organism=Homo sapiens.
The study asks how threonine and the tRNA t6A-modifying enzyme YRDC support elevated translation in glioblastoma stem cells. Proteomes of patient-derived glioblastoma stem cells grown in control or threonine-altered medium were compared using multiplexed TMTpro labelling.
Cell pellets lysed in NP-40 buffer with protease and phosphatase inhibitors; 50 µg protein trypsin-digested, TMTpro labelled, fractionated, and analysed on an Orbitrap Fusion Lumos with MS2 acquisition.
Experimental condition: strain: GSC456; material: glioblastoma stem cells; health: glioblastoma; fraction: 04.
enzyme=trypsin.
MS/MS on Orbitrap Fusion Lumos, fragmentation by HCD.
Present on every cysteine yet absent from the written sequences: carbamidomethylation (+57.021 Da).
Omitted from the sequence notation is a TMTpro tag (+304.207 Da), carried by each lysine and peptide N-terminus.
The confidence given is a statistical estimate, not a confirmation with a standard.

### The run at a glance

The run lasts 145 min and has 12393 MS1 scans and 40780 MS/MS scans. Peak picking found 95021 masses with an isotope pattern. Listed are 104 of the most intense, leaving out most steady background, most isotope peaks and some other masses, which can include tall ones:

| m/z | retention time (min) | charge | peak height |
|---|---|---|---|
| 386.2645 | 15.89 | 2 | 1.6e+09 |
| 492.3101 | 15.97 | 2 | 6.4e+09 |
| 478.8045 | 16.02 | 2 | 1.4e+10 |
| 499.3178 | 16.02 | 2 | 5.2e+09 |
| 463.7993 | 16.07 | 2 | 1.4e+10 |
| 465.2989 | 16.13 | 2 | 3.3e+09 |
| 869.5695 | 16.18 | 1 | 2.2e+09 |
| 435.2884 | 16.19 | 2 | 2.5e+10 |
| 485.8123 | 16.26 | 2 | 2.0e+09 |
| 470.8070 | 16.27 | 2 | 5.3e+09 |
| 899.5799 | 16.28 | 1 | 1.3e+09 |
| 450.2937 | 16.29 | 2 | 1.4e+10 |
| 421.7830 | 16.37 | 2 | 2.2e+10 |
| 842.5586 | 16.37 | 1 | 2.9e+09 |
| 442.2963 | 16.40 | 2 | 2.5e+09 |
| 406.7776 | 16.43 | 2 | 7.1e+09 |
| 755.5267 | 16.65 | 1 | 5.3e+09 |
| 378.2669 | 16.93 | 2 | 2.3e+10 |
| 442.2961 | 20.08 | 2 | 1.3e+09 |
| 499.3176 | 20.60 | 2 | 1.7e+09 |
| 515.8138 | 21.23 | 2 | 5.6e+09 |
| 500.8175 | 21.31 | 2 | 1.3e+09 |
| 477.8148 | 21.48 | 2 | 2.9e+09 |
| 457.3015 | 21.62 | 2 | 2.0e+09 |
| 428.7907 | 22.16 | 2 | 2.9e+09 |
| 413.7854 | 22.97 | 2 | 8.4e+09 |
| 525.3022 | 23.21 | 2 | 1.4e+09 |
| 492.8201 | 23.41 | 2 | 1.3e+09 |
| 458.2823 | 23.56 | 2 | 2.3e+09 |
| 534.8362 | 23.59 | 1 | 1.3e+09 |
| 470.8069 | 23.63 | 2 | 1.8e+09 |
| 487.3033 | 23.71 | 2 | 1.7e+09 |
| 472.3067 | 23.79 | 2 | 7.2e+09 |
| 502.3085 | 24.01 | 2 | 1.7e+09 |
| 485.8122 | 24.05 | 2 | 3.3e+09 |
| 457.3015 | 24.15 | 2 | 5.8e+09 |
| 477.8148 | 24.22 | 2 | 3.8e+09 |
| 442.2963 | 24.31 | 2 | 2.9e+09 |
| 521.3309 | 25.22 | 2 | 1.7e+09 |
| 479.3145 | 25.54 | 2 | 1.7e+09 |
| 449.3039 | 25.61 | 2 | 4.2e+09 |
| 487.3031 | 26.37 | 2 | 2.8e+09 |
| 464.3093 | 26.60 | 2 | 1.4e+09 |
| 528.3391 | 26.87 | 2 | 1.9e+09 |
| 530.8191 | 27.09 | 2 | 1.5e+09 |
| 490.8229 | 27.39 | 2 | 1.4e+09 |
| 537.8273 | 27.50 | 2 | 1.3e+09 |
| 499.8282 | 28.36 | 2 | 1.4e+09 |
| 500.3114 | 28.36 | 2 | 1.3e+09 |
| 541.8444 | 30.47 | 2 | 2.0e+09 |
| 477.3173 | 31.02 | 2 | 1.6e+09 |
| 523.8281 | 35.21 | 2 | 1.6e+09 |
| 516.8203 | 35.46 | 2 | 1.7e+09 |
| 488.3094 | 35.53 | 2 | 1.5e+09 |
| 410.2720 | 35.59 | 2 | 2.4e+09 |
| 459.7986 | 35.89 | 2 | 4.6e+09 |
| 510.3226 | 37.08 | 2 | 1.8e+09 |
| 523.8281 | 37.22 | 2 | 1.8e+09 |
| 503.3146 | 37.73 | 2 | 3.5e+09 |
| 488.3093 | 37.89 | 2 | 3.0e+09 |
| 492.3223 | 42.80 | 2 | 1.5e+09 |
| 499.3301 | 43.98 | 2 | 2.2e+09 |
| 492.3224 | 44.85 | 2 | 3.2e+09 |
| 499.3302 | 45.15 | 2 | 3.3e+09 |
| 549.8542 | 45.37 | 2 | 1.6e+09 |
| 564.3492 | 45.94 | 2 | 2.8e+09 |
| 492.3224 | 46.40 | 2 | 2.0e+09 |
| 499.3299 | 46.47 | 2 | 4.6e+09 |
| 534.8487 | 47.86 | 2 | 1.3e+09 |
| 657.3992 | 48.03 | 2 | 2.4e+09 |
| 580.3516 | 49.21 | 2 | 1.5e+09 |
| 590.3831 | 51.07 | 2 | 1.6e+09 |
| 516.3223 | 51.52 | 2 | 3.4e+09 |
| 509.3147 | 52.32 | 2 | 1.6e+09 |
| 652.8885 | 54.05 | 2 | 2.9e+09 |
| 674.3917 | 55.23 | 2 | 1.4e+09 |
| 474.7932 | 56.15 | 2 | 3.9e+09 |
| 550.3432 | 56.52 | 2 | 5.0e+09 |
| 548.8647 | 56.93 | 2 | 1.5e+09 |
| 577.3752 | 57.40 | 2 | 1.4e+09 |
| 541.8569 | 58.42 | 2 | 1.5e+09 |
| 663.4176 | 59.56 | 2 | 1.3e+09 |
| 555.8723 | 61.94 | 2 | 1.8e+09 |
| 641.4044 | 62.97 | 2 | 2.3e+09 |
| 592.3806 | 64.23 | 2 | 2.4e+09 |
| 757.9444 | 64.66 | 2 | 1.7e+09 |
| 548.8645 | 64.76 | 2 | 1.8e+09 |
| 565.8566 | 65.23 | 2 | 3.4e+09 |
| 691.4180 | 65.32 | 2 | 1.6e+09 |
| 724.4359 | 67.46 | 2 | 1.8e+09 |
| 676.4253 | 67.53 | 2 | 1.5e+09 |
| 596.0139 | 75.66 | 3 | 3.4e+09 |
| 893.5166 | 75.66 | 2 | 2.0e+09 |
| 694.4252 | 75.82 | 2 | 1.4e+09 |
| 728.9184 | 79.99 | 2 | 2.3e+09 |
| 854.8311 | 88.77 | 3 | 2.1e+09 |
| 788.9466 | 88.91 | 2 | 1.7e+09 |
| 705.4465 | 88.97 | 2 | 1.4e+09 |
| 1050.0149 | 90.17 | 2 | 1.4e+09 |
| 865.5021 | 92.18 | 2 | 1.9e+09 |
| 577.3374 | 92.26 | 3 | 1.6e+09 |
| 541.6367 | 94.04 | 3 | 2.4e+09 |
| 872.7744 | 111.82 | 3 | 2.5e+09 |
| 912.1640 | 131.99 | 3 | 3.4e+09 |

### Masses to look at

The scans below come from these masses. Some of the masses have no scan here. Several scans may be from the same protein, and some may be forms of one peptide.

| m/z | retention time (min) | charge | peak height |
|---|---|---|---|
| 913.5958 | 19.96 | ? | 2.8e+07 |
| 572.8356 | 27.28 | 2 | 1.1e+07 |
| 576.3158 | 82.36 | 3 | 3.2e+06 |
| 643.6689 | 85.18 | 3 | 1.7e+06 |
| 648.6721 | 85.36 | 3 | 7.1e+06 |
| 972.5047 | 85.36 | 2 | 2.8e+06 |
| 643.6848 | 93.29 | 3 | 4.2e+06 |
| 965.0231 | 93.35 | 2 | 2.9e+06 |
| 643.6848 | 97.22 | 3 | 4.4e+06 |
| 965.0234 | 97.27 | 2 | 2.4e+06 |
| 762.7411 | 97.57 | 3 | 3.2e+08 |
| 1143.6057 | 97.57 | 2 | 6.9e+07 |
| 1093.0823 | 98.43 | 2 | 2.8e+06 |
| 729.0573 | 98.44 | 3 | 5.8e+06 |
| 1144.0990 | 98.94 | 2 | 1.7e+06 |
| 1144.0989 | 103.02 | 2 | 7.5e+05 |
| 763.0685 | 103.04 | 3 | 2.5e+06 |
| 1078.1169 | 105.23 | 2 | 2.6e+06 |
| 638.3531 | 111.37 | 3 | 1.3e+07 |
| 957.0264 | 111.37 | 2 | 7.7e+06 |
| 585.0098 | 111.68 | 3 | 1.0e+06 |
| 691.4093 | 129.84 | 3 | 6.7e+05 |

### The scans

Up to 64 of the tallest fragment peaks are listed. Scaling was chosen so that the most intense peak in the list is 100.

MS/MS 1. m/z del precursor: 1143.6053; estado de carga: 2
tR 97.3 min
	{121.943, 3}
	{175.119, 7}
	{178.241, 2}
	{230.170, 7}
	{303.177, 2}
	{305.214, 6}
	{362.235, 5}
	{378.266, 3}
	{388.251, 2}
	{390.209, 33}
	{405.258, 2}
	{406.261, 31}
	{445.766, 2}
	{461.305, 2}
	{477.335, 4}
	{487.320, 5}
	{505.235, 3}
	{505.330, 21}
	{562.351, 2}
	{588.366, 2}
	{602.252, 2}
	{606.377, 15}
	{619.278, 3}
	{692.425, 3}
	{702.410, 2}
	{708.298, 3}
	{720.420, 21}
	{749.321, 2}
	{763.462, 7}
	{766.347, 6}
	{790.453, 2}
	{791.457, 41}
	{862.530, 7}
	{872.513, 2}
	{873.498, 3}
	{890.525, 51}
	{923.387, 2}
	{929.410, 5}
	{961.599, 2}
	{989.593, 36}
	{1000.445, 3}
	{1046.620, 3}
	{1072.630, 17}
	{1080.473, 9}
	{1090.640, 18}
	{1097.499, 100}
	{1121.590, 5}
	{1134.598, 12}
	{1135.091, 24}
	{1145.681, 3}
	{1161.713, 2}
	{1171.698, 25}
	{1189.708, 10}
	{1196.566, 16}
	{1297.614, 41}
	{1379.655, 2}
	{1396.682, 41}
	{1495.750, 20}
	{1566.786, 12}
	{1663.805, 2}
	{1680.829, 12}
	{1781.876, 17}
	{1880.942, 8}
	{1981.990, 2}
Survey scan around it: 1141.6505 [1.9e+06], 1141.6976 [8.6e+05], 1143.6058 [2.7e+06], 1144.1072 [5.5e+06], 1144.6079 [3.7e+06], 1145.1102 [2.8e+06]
Potential peptides:
1. TVTNAVVTVPAYFNDSQR, confident
Source protein: Heat shock cognate 71 kDa protein (HSPA8, P11142)
Labelled peaks:
m/z 175.119: y1
m/z 303.177: y2
m/z 305.214: tag ion
m/z 378.266: a1
m/z 390.209: y3
m/z 406.261: b1
m/z 477.335: a2
m/z 487.320: b2-H2O
m/z 505.235: y4
m/z 505.330: b2
m/z 588.366: b3-H2O
m/z 602.252: y5-NH3
m/z 606.377: b3
m/z 619.278: y5
m/z 692.425: a4
m/z 702.410: b4-H2O
m/z 708.298: internal-PAYFND
m/z 720.420: b4
m/z 749.321: y6-NH3
m/z 763.462: a5
m/z 766.347: y6
m/z 791.457: b5
m/z 862.530: a6
m/z 872.513: b6-H2O
m/z 873.498: b6-NH3
m/z 890.525: b6
m/z 929.410: y7
m/z 961.599: a7
m/z 989.593: b7
m/z 1000.445: y8
m/z 1072.630: b8-H2O
m/z 1080.473: y9-NH3
m/z 1090.640: b8
m/z 1097.499: y9
m/z 1134.598: parent-H2O^2
m/z 1135.091: parent-NH3^2
m/z 1161.713: a9
m/z 1171.698: b9-H2O
m/z 1189.708: b9
m/z 1196.566: y10
m/z 1297.614: y11
m/z 1379.655: y12-NH3
m/z 1396.682: y12
m/z 1495.750: y13
m/z 1566.786: y14
m/z 1663.805: y15-NH3
m/z 1680.829: y15
m/z 1781.876: y16
m/z 1880.942: y17

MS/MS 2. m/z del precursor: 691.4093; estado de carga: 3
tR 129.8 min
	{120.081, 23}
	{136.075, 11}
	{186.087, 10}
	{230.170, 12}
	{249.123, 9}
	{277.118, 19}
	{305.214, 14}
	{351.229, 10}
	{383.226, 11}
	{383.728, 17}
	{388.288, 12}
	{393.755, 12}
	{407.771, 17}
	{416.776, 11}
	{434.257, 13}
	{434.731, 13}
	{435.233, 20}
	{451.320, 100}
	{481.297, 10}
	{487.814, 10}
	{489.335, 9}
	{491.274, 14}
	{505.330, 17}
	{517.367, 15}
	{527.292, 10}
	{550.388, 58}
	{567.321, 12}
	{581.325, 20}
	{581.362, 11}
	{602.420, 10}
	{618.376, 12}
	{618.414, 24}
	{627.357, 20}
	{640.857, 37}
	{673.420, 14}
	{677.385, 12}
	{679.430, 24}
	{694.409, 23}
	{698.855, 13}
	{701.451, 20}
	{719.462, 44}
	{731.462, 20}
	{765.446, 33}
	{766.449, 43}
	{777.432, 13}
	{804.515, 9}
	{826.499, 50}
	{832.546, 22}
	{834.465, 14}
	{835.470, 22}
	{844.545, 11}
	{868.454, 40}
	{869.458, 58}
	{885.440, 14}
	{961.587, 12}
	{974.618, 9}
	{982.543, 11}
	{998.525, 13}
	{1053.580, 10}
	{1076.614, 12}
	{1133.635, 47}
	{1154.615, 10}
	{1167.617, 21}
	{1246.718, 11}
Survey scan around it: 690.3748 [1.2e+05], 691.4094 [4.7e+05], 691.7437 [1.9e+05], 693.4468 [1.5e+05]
Potential peptides:
1. SILTIEDGIFEVK, confident
Source protein: Heat shock cognate 71 kDa protein (HSPA8, P11142) (or a close relative)
Labelled peaks:
m/z 120.081: imm F
m/z 305.214: tag ion
m/z 451.320: y1
m/z 505.330: b2
m/z 550.388: y2
m/z 618.414: b3
m/z 677.385: y9^2
m/z 679.430: y3
m/z 701.451: b4-H2O
m/z 719.462: b4
m/z 826.499: y4
m/z 832.546: b5
m/z 961.587: b6
m/z 1076.614: b7
m/z 1133.635: b8
m/z 1246.718: b9

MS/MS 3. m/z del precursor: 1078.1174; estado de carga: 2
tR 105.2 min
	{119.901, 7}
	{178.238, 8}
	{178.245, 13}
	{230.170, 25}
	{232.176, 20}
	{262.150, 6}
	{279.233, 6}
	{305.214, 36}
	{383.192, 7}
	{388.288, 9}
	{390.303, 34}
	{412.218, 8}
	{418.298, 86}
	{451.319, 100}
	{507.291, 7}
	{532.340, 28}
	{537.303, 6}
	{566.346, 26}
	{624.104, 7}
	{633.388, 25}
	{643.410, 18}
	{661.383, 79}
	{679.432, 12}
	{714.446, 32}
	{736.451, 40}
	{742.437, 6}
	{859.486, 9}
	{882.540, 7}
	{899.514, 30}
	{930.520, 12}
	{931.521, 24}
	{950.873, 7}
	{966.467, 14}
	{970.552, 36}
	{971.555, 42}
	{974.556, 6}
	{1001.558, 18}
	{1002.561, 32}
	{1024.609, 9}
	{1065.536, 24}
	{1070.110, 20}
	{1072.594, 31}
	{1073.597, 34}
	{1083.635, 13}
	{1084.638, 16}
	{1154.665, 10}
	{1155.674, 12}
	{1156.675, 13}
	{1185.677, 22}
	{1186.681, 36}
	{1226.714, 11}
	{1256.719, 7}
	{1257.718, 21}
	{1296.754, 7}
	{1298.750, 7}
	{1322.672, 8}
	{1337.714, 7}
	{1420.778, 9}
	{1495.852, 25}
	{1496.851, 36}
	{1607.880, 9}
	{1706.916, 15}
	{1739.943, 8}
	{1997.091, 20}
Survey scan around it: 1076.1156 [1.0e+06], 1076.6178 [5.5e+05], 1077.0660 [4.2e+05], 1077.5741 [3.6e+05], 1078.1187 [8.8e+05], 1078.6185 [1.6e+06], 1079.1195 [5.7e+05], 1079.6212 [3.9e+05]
Potential peptides:
1. INEPTAAALAYGLDK, possible
2. INEPTAAAIAYGLDK, possible
These differ only by I and L, which have the same mass.
Source protein: Heat shock cognate 71 kDa protein (HSPA8, P11142) (or a close relative)
Labelled peaks under the best match:
m/z 305.214: tag ion
m/z 390.303: a1
m/z 412.218: internal-PTAAA
m/z 418.298: b1
m/z 451.319: y1
m/z 532.340: b2
m/z 566.346: y2
m/z 633.388: a3
m/z 661.383: b3
m/z 679.432: y3
m/z 736.451: y4
m/z 859.486: b5
m/z 899.514: y5
m/z 930.520: b6
m/z 970.552: y6
m/z 971.555: y6 M+1
m/z 1001.558: b7
m/z 1072.594: b8
m/z 1073.597: b8 M+1
m/z 1083.635: y7
m/z 1084.638: y7 M+1
m/z 1154.665: y8
m/z 1155.674: y8 M+1
m/z 1156.675: y8 M+2
m/z 1185.677: b9
m/z 1256.719: b10
m/z 1296.754: y10

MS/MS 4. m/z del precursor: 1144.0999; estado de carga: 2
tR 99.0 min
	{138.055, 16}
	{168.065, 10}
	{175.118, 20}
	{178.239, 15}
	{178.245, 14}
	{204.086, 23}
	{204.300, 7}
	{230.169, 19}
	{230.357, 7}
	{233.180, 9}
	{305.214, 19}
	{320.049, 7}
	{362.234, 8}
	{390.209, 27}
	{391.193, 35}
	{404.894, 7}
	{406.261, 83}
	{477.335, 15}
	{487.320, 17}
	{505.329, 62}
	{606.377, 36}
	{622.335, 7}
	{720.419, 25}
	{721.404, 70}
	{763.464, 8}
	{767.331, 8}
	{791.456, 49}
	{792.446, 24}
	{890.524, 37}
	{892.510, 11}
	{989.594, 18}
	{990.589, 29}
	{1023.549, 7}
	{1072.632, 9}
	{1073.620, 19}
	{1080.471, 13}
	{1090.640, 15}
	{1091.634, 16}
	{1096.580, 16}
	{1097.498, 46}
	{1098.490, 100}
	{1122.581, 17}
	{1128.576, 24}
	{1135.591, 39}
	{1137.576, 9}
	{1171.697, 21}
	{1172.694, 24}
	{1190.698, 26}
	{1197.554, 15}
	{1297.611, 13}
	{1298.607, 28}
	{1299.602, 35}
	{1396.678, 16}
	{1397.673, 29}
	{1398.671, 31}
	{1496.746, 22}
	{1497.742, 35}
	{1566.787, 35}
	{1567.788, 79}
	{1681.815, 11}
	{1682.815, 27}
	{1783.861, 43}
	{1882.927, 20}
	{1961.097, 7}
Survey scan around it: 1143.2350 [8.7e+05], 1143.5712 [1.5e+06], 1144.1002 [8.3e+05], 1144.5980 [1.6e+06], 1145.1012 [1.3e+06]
Against scan 1, this peptide measures about 0.99 Da heavier. The peaks in common include that scan's b2, b3, b4, b5, b6, b7, b8 and y1. Shifted by that mass: that scan's y3 to 391.193, y6 to 767.331, y9 to 1098.490, y10 to 1197.554, y11 to 1298.607.
Potential peptides:
1. TVTNAVVTVPAYFNDSQ[Deamidated]R, possible
2. TVTNAVVTVPAYFN[Deamidated]DSQR, possible
The site of the modification is ambiguous.
Source protein: Heat shock cognate 71 kDa protein (HSPA8, P11142)
Labelled peaks under the best match:
m/z 175.118: y1
m/z 305.214: tag ion
m/z 391.193: y3
m/z 406.261: b1
m/z 477.335: a2
m/z 487.320: b2-H2O
m/z 505.329: b2
m/z 606.377: b3
m/z 720.419: b4
m/z 763.464: a5
m/z 767.331: y6
m/z 791.456: b5
m/z 890.524: b6
m/z 989.594: b7
m/z 1072.632: b8-H2O
m/z 1073.620: b8-NH3
m/z 1080.471: y9-H2O
m/z 1090.640: b8
m/z 1091.634: b8 M+1
m/z 1098.490: y9
m/z 1135.591: parent-NH3^2
m/z 1171.697: b9-H2O
m/z 1172.694: b9-NH3
m/z 1197.554: y10
m/z 1298.607: y11
m/z 1299.602: y11 M+1
m/z 1397.673: y12
m/z 1398.671: y12 M+1
m/z 1496.746: y13
m/z 1497.742: y13 M+1
m/z 1681.815: y15

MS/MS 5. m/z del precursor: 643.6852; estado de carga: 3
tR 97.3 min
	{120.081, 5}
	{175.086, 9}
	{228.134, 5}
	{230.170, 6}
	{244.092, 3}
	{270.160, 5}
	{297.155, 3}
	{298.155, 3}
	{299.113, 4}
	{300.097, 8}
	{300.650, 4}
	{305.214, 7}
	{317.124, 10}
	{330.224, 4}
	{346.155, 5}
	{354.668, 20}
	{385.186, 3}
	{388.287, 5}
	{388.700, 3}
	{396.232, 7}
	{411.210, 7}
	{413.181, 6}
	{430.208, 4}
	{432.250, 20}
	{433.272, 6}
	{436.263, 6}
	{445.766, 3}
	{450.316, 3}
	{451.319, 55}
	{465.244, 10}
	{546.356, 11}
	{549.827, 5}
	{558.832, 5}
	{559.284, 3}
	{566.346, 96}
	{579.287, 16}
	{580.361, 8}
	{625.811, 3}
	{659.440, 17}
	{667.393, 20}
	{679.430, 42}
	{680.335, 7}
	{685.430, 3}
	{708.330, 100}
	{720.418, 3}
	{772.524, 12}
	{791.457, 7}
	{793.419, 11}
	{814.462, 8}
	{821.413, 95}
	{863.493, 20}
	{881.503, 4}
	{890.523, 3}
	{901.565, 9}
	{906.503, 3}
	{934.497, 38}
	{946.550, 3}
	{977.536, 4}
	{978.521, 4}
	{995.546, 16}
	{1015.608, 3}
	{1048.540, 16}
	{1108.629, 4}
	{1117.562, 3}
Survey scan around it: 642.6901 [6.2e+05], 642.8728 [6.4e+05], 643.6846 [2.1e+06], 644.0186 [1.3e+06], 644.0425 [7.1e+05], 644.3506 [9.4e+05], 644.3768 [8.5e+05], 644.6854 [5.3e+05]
Potential peptides:
1. CNEIINW[Oxidation]LDK, probable
Source protein: Heat shock cognate 71 kDa protein (HSPA8, P11142)
Labelled peaks:
m/z 228.134: internal-IN
m/z 244.092: internal-NE
m/z 305.214: tag ion
m/z 317.124: internal-NW[Oxidation]
m/z 430.208: internal-INW[Oxidation]
m/z 432.250: y4-H2O^2
m/z 451.319: y1
m/z 465.244: b1
m/z 566.346: y2
m/z 579.287: b2
m/z 679.430: y3
m/z 680.335: a3
m/z 708.330: b3
m/z 793.419: a4
m/z 821.413: b4
m/z 863.493: y4-H2O
m/z 881.503: y4
m/z 906.503: a5
m/z 934.497: b5
m/z 977.536: y5-H2O
m/z 978.521: y5-NH3
m/z 995.546: y5
m/z 1048.540: b6
m/z 1108.629: y6

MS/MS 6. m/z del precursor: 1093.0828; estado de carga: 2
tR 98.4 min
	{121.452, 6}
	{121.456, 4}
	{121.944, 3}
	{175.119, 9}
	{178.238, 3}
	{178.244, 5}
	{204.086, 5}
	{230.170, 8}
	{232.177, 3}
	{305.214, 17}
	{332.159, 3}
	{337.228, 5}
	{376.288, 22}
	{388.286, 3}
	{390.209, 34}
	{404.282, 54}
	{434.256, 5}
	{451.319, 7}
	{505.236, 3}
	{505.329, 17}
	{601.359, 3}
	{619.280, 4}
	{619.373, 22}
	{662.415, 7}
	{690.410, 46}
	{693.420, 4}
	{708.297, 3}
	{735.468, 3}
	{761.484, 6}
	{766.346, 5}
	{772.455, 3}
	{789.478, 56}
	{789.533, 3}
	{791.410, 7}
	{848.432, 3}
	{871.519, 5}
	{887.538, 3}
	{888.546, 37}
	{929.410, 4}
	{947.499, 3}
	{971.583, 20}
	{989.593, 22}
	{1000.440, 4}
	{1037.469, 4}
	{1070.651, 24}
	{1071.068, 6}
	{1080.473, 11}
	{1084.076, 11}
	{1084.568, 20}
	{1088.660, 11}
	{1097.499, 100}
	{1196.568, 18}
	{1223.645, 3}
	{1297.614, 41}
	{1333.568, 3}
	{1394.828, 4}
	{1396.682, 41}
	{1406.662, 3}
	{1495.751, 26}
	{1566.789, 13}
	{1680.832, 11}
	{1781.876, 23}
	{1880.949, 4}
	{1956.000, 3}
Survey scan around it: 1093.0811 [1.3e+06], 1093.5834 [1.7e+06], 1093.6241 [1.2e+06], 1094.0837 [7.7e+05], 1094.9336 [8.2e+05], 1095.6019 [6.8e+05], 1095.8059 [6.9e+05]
Against scan 1, this peptide measures about 101.05 Da lighter. Recurring here: that scan's y9, y10, y11, y12, y13, y14, y15 and y16. Moved by the same mass: scan 1's b2 to 404.282 (b1 here), b3 to 505.329 (b2 here), b4 to 619.373 (b3 here), b5 to 690.410 (b4 here), b6 to 789.478 (b5 here).
Potential peptides:
1. VTNAVVTVPAYFNDSQR, confident
Source protein: Heat shock cognate 71 kDa protein (HSPA8, P11142)
Labelled peaks:
m/z 175.119: y1
m/z 305.214: tag ion
m/z 332.159: internal-PAY
m/z 376.288: a1
m/z 390.209: y3
m/z 404.282: b1
m/z 505.236: y4
m/z 505.329: b2
m/z 601.359: b3-H2O
m/z 619.280: y5
m/z 619.373: b3
m/z 662.415: a4
m/z 690.410: b4
m/z 708.297: internal-PAYFND
m/z 761.484: a5
m/z 766.346: y6
m/z 772.455: b5-NH3
m/z 789.478: b5
m/z 871.519: b6-NH3
m/z 888.546: b6
m/z 929.410: y7
m/z 971.583: b7-H2O
m/z 989.593: b7
m/z 1000.440: y8
m/z 1070.651: b8-H2O
m/z 1080.473: y9-NH3
m/z 1084.076: parent-H2O^2
m/z 1084.568: parent-NH3^2
m/z 1088.660: b8
m/z 1097.499: y9
m/z 1196.568: y10
m/z 1297.614: y11
m/z 1396.682: y12
m/z 1495.751: y13
m/z 1566.789: y14
m/z 1680.832: y15
m/z 1781.876: y16

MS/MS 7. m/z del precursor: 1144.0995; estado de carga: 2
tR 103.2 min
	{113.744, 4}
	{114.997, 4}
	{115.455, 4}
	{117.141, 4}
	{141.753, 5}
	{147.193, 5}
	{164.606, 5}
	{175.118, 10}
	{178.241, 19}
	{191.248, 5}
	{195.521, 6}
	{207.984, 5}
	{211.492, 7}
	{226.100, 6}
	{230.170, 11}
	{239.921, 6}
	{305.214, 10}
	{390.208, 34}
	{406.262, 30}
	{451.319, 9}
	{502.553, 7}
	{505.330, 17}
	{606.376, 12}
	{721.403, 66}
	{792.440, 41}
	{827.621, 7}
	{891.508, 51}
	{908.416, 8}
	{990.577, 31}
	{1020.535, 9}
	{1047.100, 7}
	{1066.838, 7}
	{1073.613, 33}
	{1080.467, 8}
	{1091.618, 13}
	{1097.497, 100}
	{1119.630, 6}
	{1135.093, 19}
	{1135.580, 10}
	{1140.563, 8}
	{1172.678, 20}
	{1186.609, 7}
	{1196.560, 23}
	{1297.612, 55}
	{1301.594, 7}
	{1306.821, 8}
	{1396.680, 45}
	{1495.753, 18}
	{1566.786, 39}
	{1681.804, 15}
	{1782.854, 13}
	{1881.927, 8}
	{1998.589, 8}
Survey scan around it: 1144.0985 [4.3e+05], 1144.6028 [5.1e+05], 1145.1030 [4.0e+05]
Relative to scan 1, the neutral mass is about 0.99 Da heavier. Shared peaks include that scan's y1, y3, y9, y10, y11, y12, y13 and y14. Shifted by that mass: that scan's b4 to 721.403, b5 to 792.440, b6 to 891.508, b7 to 990.577, b8 to 1091.618.
Potential peptides:
1. TVTN[Deamidated]AVVTVPAYFNDSQR, confident
Source protein: Heat shock cognate 71 kDa protein (HSPA8, P11142)
Labelled peaks:
m/z 175.118: y1
m/z 305.214: tag ion
m/z 390.208: y3
m/z 406.262: b1
m/z 505.330: b2
m/z 606.376: b3
m/z 721.403: b4
m/z 792.440: b5
m/z 891.508: b6
m/z 990.577: b7
m/z 1073.613: b8-H2O
m/z 1080.467: y9-NH3
m/z 1091.618: b8
m/z 1097.497: y9
m/z 1135.093: parent-H2O^2
m/z 1135.580: parent-NH3^2
m/z 1172.678: b9-H2O
m/z 1196.560: y10
m/z 1297.612: y11
m/z 1396.680: y12
m/z 1495.753: y13
m/z 1566.786: y14
m/z 1681.804: y15
m/z 1782.854: y16
m/z 1881.927: y17

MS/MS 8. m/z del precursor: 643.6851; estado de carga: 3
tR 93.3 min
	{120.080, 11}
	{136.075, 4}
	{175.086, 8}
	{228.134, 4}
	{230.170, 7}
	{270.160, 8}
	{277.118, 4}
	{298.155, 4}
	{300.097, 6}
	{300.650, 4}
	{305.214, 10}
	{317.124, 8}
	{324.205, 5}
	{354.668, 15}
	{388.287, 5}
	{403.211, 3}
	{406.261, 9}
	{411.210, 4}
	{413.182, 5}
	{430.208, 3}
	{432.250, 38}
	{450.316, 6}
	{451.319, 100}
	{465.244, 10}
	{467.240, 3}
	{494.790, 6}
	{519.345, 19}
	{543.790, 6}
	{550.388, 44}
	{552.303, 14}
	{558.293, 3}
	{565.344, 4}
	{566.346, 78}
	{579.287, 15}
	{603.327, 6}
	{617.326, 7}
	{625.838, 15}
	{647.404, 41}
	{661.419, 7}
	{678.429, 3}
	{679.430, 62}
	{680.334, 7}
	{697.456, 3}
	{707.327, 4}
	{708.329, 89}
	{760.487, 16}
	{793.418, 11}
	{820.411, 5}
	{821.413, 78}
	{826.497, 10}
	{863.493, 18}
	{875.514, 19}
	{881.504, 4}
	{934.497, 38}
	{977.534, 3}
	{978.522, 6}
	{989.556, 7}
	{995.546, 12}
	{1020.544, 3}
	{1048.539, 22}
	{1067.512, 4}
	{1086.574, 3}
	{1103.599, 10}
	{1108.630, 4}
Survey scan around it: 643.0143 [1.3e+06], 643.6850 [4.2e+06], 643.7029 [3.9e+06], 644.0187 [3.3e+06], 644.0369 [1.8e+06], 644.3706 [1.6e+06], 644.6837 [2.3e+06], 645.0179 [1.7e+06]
The same precursor as scan 5, but 4 min earlier. The peaks in common include that scan's b5, b6, y1, y2, y3, y4, y5 and y6.
Potential peptides:
1. CNEIINW[Oxidation]LDK, probable
Source protein: Heat shock cognate 71 kDa protein (HSPA8, P11142)
Labelled peaks:
m/z 228.134: internal-IN
m/z 305.214: tag ion
m/z 317.124: internal-NW[Oxidation]
m/z 430.208: internal-INW[Oxidation]
m/z 432.250: y4-H2O^2
m/z 451.319: y1
m/z 465.244: b1
m/z 566.346: y2
m/z 579.287: b2
m/z 661.419: y3-H2O
m/z 679.430: y3
m/z 680.334: a3
m/z 708.329: b3
m/z 793.418: a4
m/z 821.413: b4
m/z 863.493: y4-H2O
m/z 881.504: y4
m/z 934.497: b5
m/z 977.534: y5-H2O
m/z 978.522: y5-NH3
m/z 995.546: y5
m/z 1020.544: a6
m/z 1048.539: b6
m/z 1108.630: y6

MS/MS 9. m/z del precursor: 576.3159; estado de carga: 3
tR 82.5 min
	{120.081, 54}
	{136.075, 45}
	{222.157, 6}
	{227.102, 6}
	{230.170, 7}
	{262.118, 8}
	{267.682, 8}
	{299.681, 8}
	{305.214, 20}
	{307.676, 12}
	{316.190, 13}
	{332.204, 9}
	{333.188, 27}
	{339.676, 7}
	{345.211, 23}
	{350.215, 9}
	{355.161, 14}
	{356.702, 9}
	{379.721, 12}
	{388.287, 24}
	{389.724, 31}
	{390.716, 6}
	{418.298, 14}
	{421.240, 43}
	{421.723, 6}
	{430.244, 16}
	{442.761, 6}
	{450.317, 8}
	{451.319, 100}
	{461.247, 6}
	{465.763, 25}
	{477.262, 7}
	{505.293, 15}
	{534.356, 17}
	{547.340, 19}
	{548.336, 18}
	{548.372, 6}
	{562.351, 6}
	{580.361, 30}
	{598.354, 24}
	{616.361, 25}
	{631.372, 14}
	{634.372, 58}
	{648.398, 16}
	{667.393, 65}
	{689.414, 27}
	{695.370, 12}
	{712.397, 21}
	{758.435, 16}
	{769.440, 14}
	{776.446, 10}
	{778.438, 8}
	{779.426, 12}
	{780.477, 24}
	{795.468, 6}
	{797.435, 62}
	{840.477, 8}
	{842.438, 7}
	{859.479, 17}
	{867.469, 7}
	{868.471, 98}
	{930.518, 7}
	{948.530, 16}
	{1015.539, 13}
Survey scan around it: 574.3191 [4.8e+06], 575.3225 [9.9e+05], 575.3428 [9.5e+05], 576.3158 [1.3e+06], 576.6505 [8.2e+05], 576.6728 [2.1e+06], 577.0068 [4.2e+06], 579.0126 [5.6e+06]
Potential peptides:
1. LESYAFNM[Oxidation]K, confident
Source protein: Heat shock cognate 71 kDa protein (HSPA8, P11142) (or a close relative)
Labelled peaks:
m/z 120.081: imm F
m/z 136.075: imm Y
m/z 262.118: internal-FN
m/z 267.682: y2-CH4SO^2
m/z 299.681: y2^2
m/z 305.214: tag ion
m/z 356.702: y3^2
m/z 418.298: b1
m/z 421.723: y4-NH3^2
m/z 451.319: y1
m/z 534.356: y2-CH4SO
m/z 547.340: b2
m/z 598.354: y2
m/z 616.361: b3-H2O
m/z 634.372: b3
m/z 648.398: y3-CH4SO
m/z 695.370: y3-NH3
m/z 712.397: y3
m/z 769.440: a4
m/z 779.426: b4-H2O
m/z 795.468: y4-CH4SO
m/z 797.435: b4
m/z 840.477: a5
m/z 842.438: y4-NH3
m/z 868.471: b5
m/z 1015.539: b6

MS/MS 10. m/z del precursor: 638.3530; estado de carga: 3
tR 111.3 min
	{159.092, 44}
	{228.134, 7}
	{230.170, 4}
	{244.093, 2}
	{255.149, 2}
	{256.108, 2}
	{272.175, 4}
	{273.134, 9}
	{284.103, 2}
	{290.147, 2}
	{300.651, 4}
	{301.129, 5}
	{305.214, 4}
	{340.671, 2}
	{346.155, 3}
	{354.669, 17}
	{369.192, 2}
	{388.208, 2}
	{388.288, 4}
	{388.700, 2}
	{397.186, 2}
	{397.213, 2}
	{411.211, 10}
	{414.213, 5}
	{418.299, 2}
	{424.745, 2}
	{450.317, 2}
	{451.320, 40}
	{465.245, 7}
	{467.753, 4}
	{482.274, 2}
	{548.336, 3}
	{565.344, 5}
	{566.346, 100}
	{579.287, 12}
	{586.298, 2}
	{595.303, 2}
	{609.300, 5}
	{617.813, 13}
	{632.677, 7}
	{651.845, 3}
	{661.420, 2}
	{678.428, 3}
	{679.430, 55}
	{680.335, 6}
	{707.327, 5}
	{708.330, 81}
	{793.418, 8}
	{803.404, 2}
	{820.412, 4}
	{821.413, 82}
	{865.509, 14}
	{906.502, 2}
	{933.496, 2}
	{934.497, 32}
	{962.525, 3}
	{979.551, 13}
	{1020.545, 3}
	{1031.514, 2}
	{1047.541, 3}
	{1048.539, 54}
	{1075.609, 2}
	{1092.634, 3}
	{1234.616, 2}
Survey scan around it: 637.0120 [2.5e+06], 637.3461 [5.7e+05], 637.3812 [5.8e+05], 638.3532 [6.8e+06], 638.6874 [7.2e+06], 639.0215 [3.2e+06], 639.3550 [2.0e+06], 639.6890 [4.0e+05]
Relative to scan 8, the neutral mass is about 16.00 Da lighter. Shared peaks include scan 8's b2, b3, b4, b5, b6, y1, y2 and y3. Shifted by that mass: that scan's y4 to 865.509, y5 to 979.551, y6 to 1092.634.
Potential peptides:
1. CNEIINWLDK, confident
Source protein: Heat shock cognate 71 kDa protein (HSPA8, P11142)
Labelled peaks:
m/z 159.092: imm W
m/z 228.134: internal-IN
m/z 244.093: internal-NE
m/z 273.134: internal-NW-CO
m/z 301.129: internal-NW
m/z 305.214: tag ion
m/z 414.213: internal-INW
m/z 424.745: y4-NH3^2
m/z 451.320: y1
m/z 465.245: b1
m/z 548.336: y2-H2O
m/z 566.346: y2
m/z 579.287: b2
m/z 632.677: parent-NH3^3
m/z 661.420: y3-H2O
m/z 679.430: y3
m/z 680.335: a3
m/z 708.330: b3
m/z 793.418: a4
m/z 803.404: b4-H2O
m/z 821.413: b4
m/z 865.509: y4
m/z 906.502: a5
m/z 934.497: b5
m/z 962.525: y5-NH3
m/z 979.551: y5
m/z 1020.545: a6
m/z 1031.514: b6-NH3
m/z 1048.539: b6
m/z 1075.609: y6-NH3
m/z 1092.634: y6
m/z 1234.616: b7

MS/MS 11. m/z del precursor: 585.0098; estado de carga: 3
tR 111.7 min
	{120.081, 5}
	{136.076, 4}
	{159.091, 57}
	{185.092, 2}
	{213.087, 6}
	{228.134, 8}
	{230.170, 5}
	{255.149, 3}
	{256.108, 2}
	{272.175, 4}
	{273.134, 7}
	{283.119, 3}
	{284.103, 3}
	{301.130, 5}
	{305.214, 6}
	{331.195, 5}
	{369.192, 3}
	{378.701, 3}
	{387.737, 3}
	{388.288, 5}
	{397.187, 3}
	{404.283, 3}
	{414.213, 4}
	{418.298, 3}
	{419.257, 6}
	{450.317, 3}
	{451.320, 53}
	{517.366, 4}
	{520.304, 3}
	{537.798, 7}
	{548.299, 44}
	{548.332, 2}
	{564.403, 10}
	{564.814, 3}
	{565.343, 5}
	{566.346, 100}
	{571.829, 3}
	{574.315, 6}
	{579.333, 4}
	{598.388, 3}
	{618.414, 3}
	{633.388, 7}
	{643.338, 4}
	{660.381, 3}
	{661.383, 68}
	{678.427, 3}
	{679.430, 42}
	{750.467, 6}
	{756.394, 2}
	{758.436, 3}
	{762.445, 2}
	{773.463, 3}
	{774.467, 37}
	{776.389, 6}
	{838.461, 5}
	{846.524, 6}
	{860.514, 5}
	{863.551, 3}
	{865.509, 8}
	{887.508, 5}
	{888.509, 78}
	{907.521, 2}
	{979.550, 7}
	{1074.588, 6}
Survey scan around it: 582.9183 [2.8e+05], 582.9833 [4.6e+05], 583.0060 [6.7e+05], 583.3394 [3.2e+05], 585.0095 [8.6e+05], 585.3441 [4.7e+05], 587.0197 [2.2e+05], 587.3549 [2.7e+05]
Against scan 10, the neutral mass is about 160.03 Da lighter. The peaks in common include scan 10's y1, y2, y3, y4 and y5. Shifted by that mass: scan 10's b2 to 419.257 (b1 here), b3 to 548.299 (b2 here), b4 to 661.383 (b3 here), b5 to 774.467 (b4 here), b6 to 888.509 (b5 here).
Potential peptides:
1. NEIINWLDK, confident
Source protein: Heat shock cognate 71 kDa protein (HSPA8, P11142)
Labelled peaks:
m/z 159.091: imm W
m/z 228.134: internal-IN
m/z 273.134: internal-NW-CO
m/z 301.130: internal-NW
m/z 305.214: tag ion
m/z 414.213: internal-INW
m/z 419.257: b1
m/z 451.320: y1
m/z 520.304: a2
m/z 548.299: b2
m/z 548.332: y2-H2O
m/z 566.346: y2
m/z 579.333: parent-NH3^3
m/z 633.388: a3
m/z 661.383: b3
m/z 679.430: y3
m/z 774.467: b4
m/z 860.514: a5
m/z 865.509: y4
m/z 888.509: b5
m/z 979.550: y5
m/z 1074.588: b6

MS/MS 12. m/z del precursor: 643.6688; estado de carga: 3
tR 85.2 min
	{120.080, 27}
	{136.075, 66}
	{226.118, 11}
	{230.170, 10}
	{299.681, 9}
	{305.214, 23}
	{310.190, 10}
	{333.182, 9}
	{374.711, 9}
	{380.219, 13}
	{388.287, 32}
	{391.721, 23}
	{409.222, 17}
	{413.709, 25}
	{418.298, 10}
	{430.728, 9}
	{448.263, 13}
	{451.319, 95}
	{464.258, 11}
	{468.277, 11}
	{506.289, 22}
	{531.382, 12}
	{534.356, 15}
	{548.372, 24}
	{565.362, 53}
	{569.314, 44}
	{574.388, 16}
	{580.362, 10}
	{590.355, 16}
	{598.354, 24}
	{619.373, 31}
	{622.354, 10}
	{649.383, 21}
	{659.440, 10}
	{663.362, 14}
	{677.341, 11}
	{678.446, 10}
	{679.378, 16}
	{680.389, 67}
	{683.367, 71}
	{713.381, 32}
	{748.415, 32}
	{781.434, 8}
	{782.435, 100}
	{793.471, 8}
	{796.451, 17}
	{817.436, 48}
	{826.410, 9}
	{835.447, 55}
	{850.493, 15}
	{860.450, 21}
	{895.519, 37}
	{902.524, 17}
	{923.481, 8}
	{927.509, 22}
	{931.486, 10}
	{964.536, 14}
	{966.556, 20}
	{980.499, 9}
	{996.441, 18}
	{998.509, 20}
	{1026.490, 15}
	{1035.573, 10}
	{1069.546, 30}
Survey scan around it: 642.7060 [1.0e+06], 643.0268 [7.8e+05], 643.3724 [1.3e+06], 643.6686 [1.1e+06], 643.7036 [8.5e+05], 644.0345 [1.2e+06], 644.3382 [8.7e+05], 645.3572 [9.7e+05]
Against scan 9, this peptide measures about 202.06 Da heavier. Recurring here: scan 9's y1, y2 and y2^2.
Potential peptides:
1. NSLESYAFN[Deamidated]M[Oxidation]K, confident
Source protein: Heat shock cognate 71 kDa protein (HSPA8, P11142)
Labelled peaks:
m/z 120.080: imm F
m/z 136.075: imm Y
m/z 299.681: y2^2
m/z 305.214: tag ion
m/z 430.728: y4^2
m/z 451.319: y1
m/z 506.289: b2
m/z 534.356: y2-CH4SO
m/z 598.354: y2
m/z 619.373: b3
m/z 649.383: y3-CH4SO
m/z 713.381: y3
m/z 748.415: b4
m/z 796.451: y4-CH4SO
m/z 817.436: b5-H2O
m/z 835.447: b5
m/z 860.450: y4
m/z 931.486: y5
m/z 980.499: b6-H2O
m/z 998.509: b6
m/z 1069.546: b7

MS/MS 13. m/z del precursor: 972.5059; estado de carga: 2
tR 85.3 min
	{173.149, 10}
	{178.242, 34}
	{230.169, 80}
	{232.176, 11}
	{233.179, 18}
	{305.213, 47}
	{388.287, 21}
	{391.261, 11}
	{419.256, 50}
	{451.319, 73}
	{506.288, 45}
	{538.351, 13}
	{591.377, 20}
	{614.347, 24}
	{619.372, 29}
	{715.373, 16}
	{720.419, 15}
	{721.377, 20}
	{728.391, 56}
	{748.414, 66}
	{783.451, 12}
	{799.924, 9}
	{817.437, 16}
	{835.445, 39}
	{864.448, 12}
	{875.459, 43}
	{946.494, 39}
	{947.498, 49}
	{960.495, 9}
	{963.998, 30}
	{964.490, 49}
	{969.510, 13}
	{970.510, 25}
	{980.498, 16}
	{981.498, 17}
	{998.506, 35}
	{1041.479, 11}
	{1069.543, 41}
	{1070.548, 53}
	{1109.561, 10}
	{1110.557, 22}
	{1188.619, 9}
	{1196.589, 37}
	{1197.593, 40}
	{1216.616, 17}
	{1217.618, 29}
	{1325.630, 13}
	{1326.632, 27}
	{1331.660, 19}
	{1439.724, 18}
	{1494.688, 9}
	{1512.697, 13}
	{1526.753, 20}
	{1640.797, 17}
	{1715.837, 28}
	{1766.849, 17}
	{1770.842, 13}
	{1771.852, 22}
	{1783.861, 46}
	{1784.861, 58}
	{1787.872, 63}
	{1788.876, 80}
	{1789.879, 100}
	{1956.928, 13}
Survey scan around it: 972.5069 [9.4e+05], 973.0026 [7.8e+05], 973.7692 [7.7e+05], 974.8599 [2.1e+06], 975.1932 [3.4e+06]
Compared with scan 12, the neutral mass is about 15.01 Da heavier. Shared peaks include that scan's b2, b3, b4, b5, b6, b7 and y1. Shifted by that mass: scan 12's y3 to 728.391, y4 to 875.459, y5 to 946.494.
Potential peptides:
1. NSLESYAFNM[Dioxidation]K, probable
Source protein: Heat shock cognate 71 kDa protein (HSPA8, P11142)
Labelled peaks:
m/z 305.213: tag ion
m/z 391.261: a1
m/z 419.256: b1
m/z 451.319: y1
m/z 506.288: b2
m/z 591.377: a3
m/z 614.347: y2
m/z 619.372: b3
m/z 720.419: a4
m/z 728.391: y3
m/z 748.414: b4
m/z 817.437: b5-H2O
m/z 835.445: b5
m/z 875.459: y4
m/z 946.494: y5
m/z 970.510: a6
m/z 980.498: b6-H2O
m/z 981.498: b6-H2O M+1
m/z 998.506: b6
m/z 1069.543: b7
m/z 1070.548: b7 M+1
m/z 1109.561: y6
m/z 1188.619: a8
m/z 1196.589: y7
m/z 1197.593: y7 M+1
m/z 1216.616: b8
m/z 1325.630: y8

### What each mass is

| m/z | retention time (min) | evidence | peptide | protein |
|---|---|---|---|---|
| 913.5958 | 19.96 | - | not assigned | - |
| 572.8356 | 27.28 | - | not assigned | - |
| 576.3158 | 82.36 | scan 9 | LESYAFNM[Oxidation]K | HSPA8 (or a close relative) |
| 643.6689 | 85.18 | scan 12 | NSLESYAFN[Deamidated]M[Oxidation]K | HSPA8 |
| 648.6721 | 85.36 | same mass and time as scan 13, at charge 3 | NSLESYAFNM[Dioxidation]K | HSPA8 |
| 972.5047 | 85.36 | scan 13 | NSLESYAFNM[Dioxidation]K | HSPA8 |
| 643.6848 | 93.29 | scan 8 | CNEIINW[Oxidation]LDK | HSPA8 |
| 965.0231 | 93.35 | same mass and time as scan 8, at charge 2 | CNEIINW[Oxidation]LDK | HSPA8 |
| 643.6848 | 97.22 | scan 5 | CNEIINW[Oxidation]LDK | HSPA8 |
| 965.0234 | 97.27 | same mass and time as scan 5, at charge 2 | CNEIINW[Oxidation]LDK | HSPA8 |
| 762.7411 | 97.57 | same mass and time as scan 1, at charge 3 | TVTNAVVTVPAYFNDSQR | HSPA8 |
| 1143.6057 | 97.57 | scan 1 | TVTNAVVTVPAYFNDSQR | HSPA8 |
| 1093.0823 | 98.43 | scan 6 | VTNAVVTVPAYFNDSQR | HSPA8 |
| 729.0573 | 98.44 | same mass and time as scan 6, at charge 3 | VTNAVVTVPAYFNDSQR | HSPA8 |
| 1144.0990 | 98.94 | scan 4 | TVTNAVVTVPAYFNDSQ[Deamidated]R (site uncertain) | HSPA8 |
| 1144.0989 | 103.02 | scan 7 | TVTN[Deamidated]AVVTVPAYFNDSQR | HSPA8 |
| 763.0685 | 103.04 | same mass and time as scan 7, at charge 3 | TVTN[Deamidated]AVVTVPAYFNDSQR | HSPA8 |
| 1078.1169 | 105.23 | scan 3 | INEPTAAALAYGLDK (I or L uncertain) | HSPA8 (or a close relative) |
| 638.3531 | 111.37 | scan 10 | CNEIINWLDK | HSPA8 |
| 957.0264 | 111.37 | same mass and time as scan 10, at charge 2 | CNEIINWLDK | HSPA8 |
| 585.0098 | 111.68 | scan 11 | NEIINWLDK | HSPA8 |
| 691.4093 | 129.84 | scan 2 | SILTIEDGIFEVK | HSPA8 (or a close relative) |

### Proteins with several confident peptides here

- Scans 1, 2, 3, 4, 5, 6, 7, 8, 9, 10, 11, 12 and 13: 8 peptides of Heat shock cognate 71 kDa protein (HSPA8, P11142). These scans cover residues 138-155, 173-187, 208-220, 540-550 and 574-583 of its 646 residues. 3 of the peptides could also come from a close relative.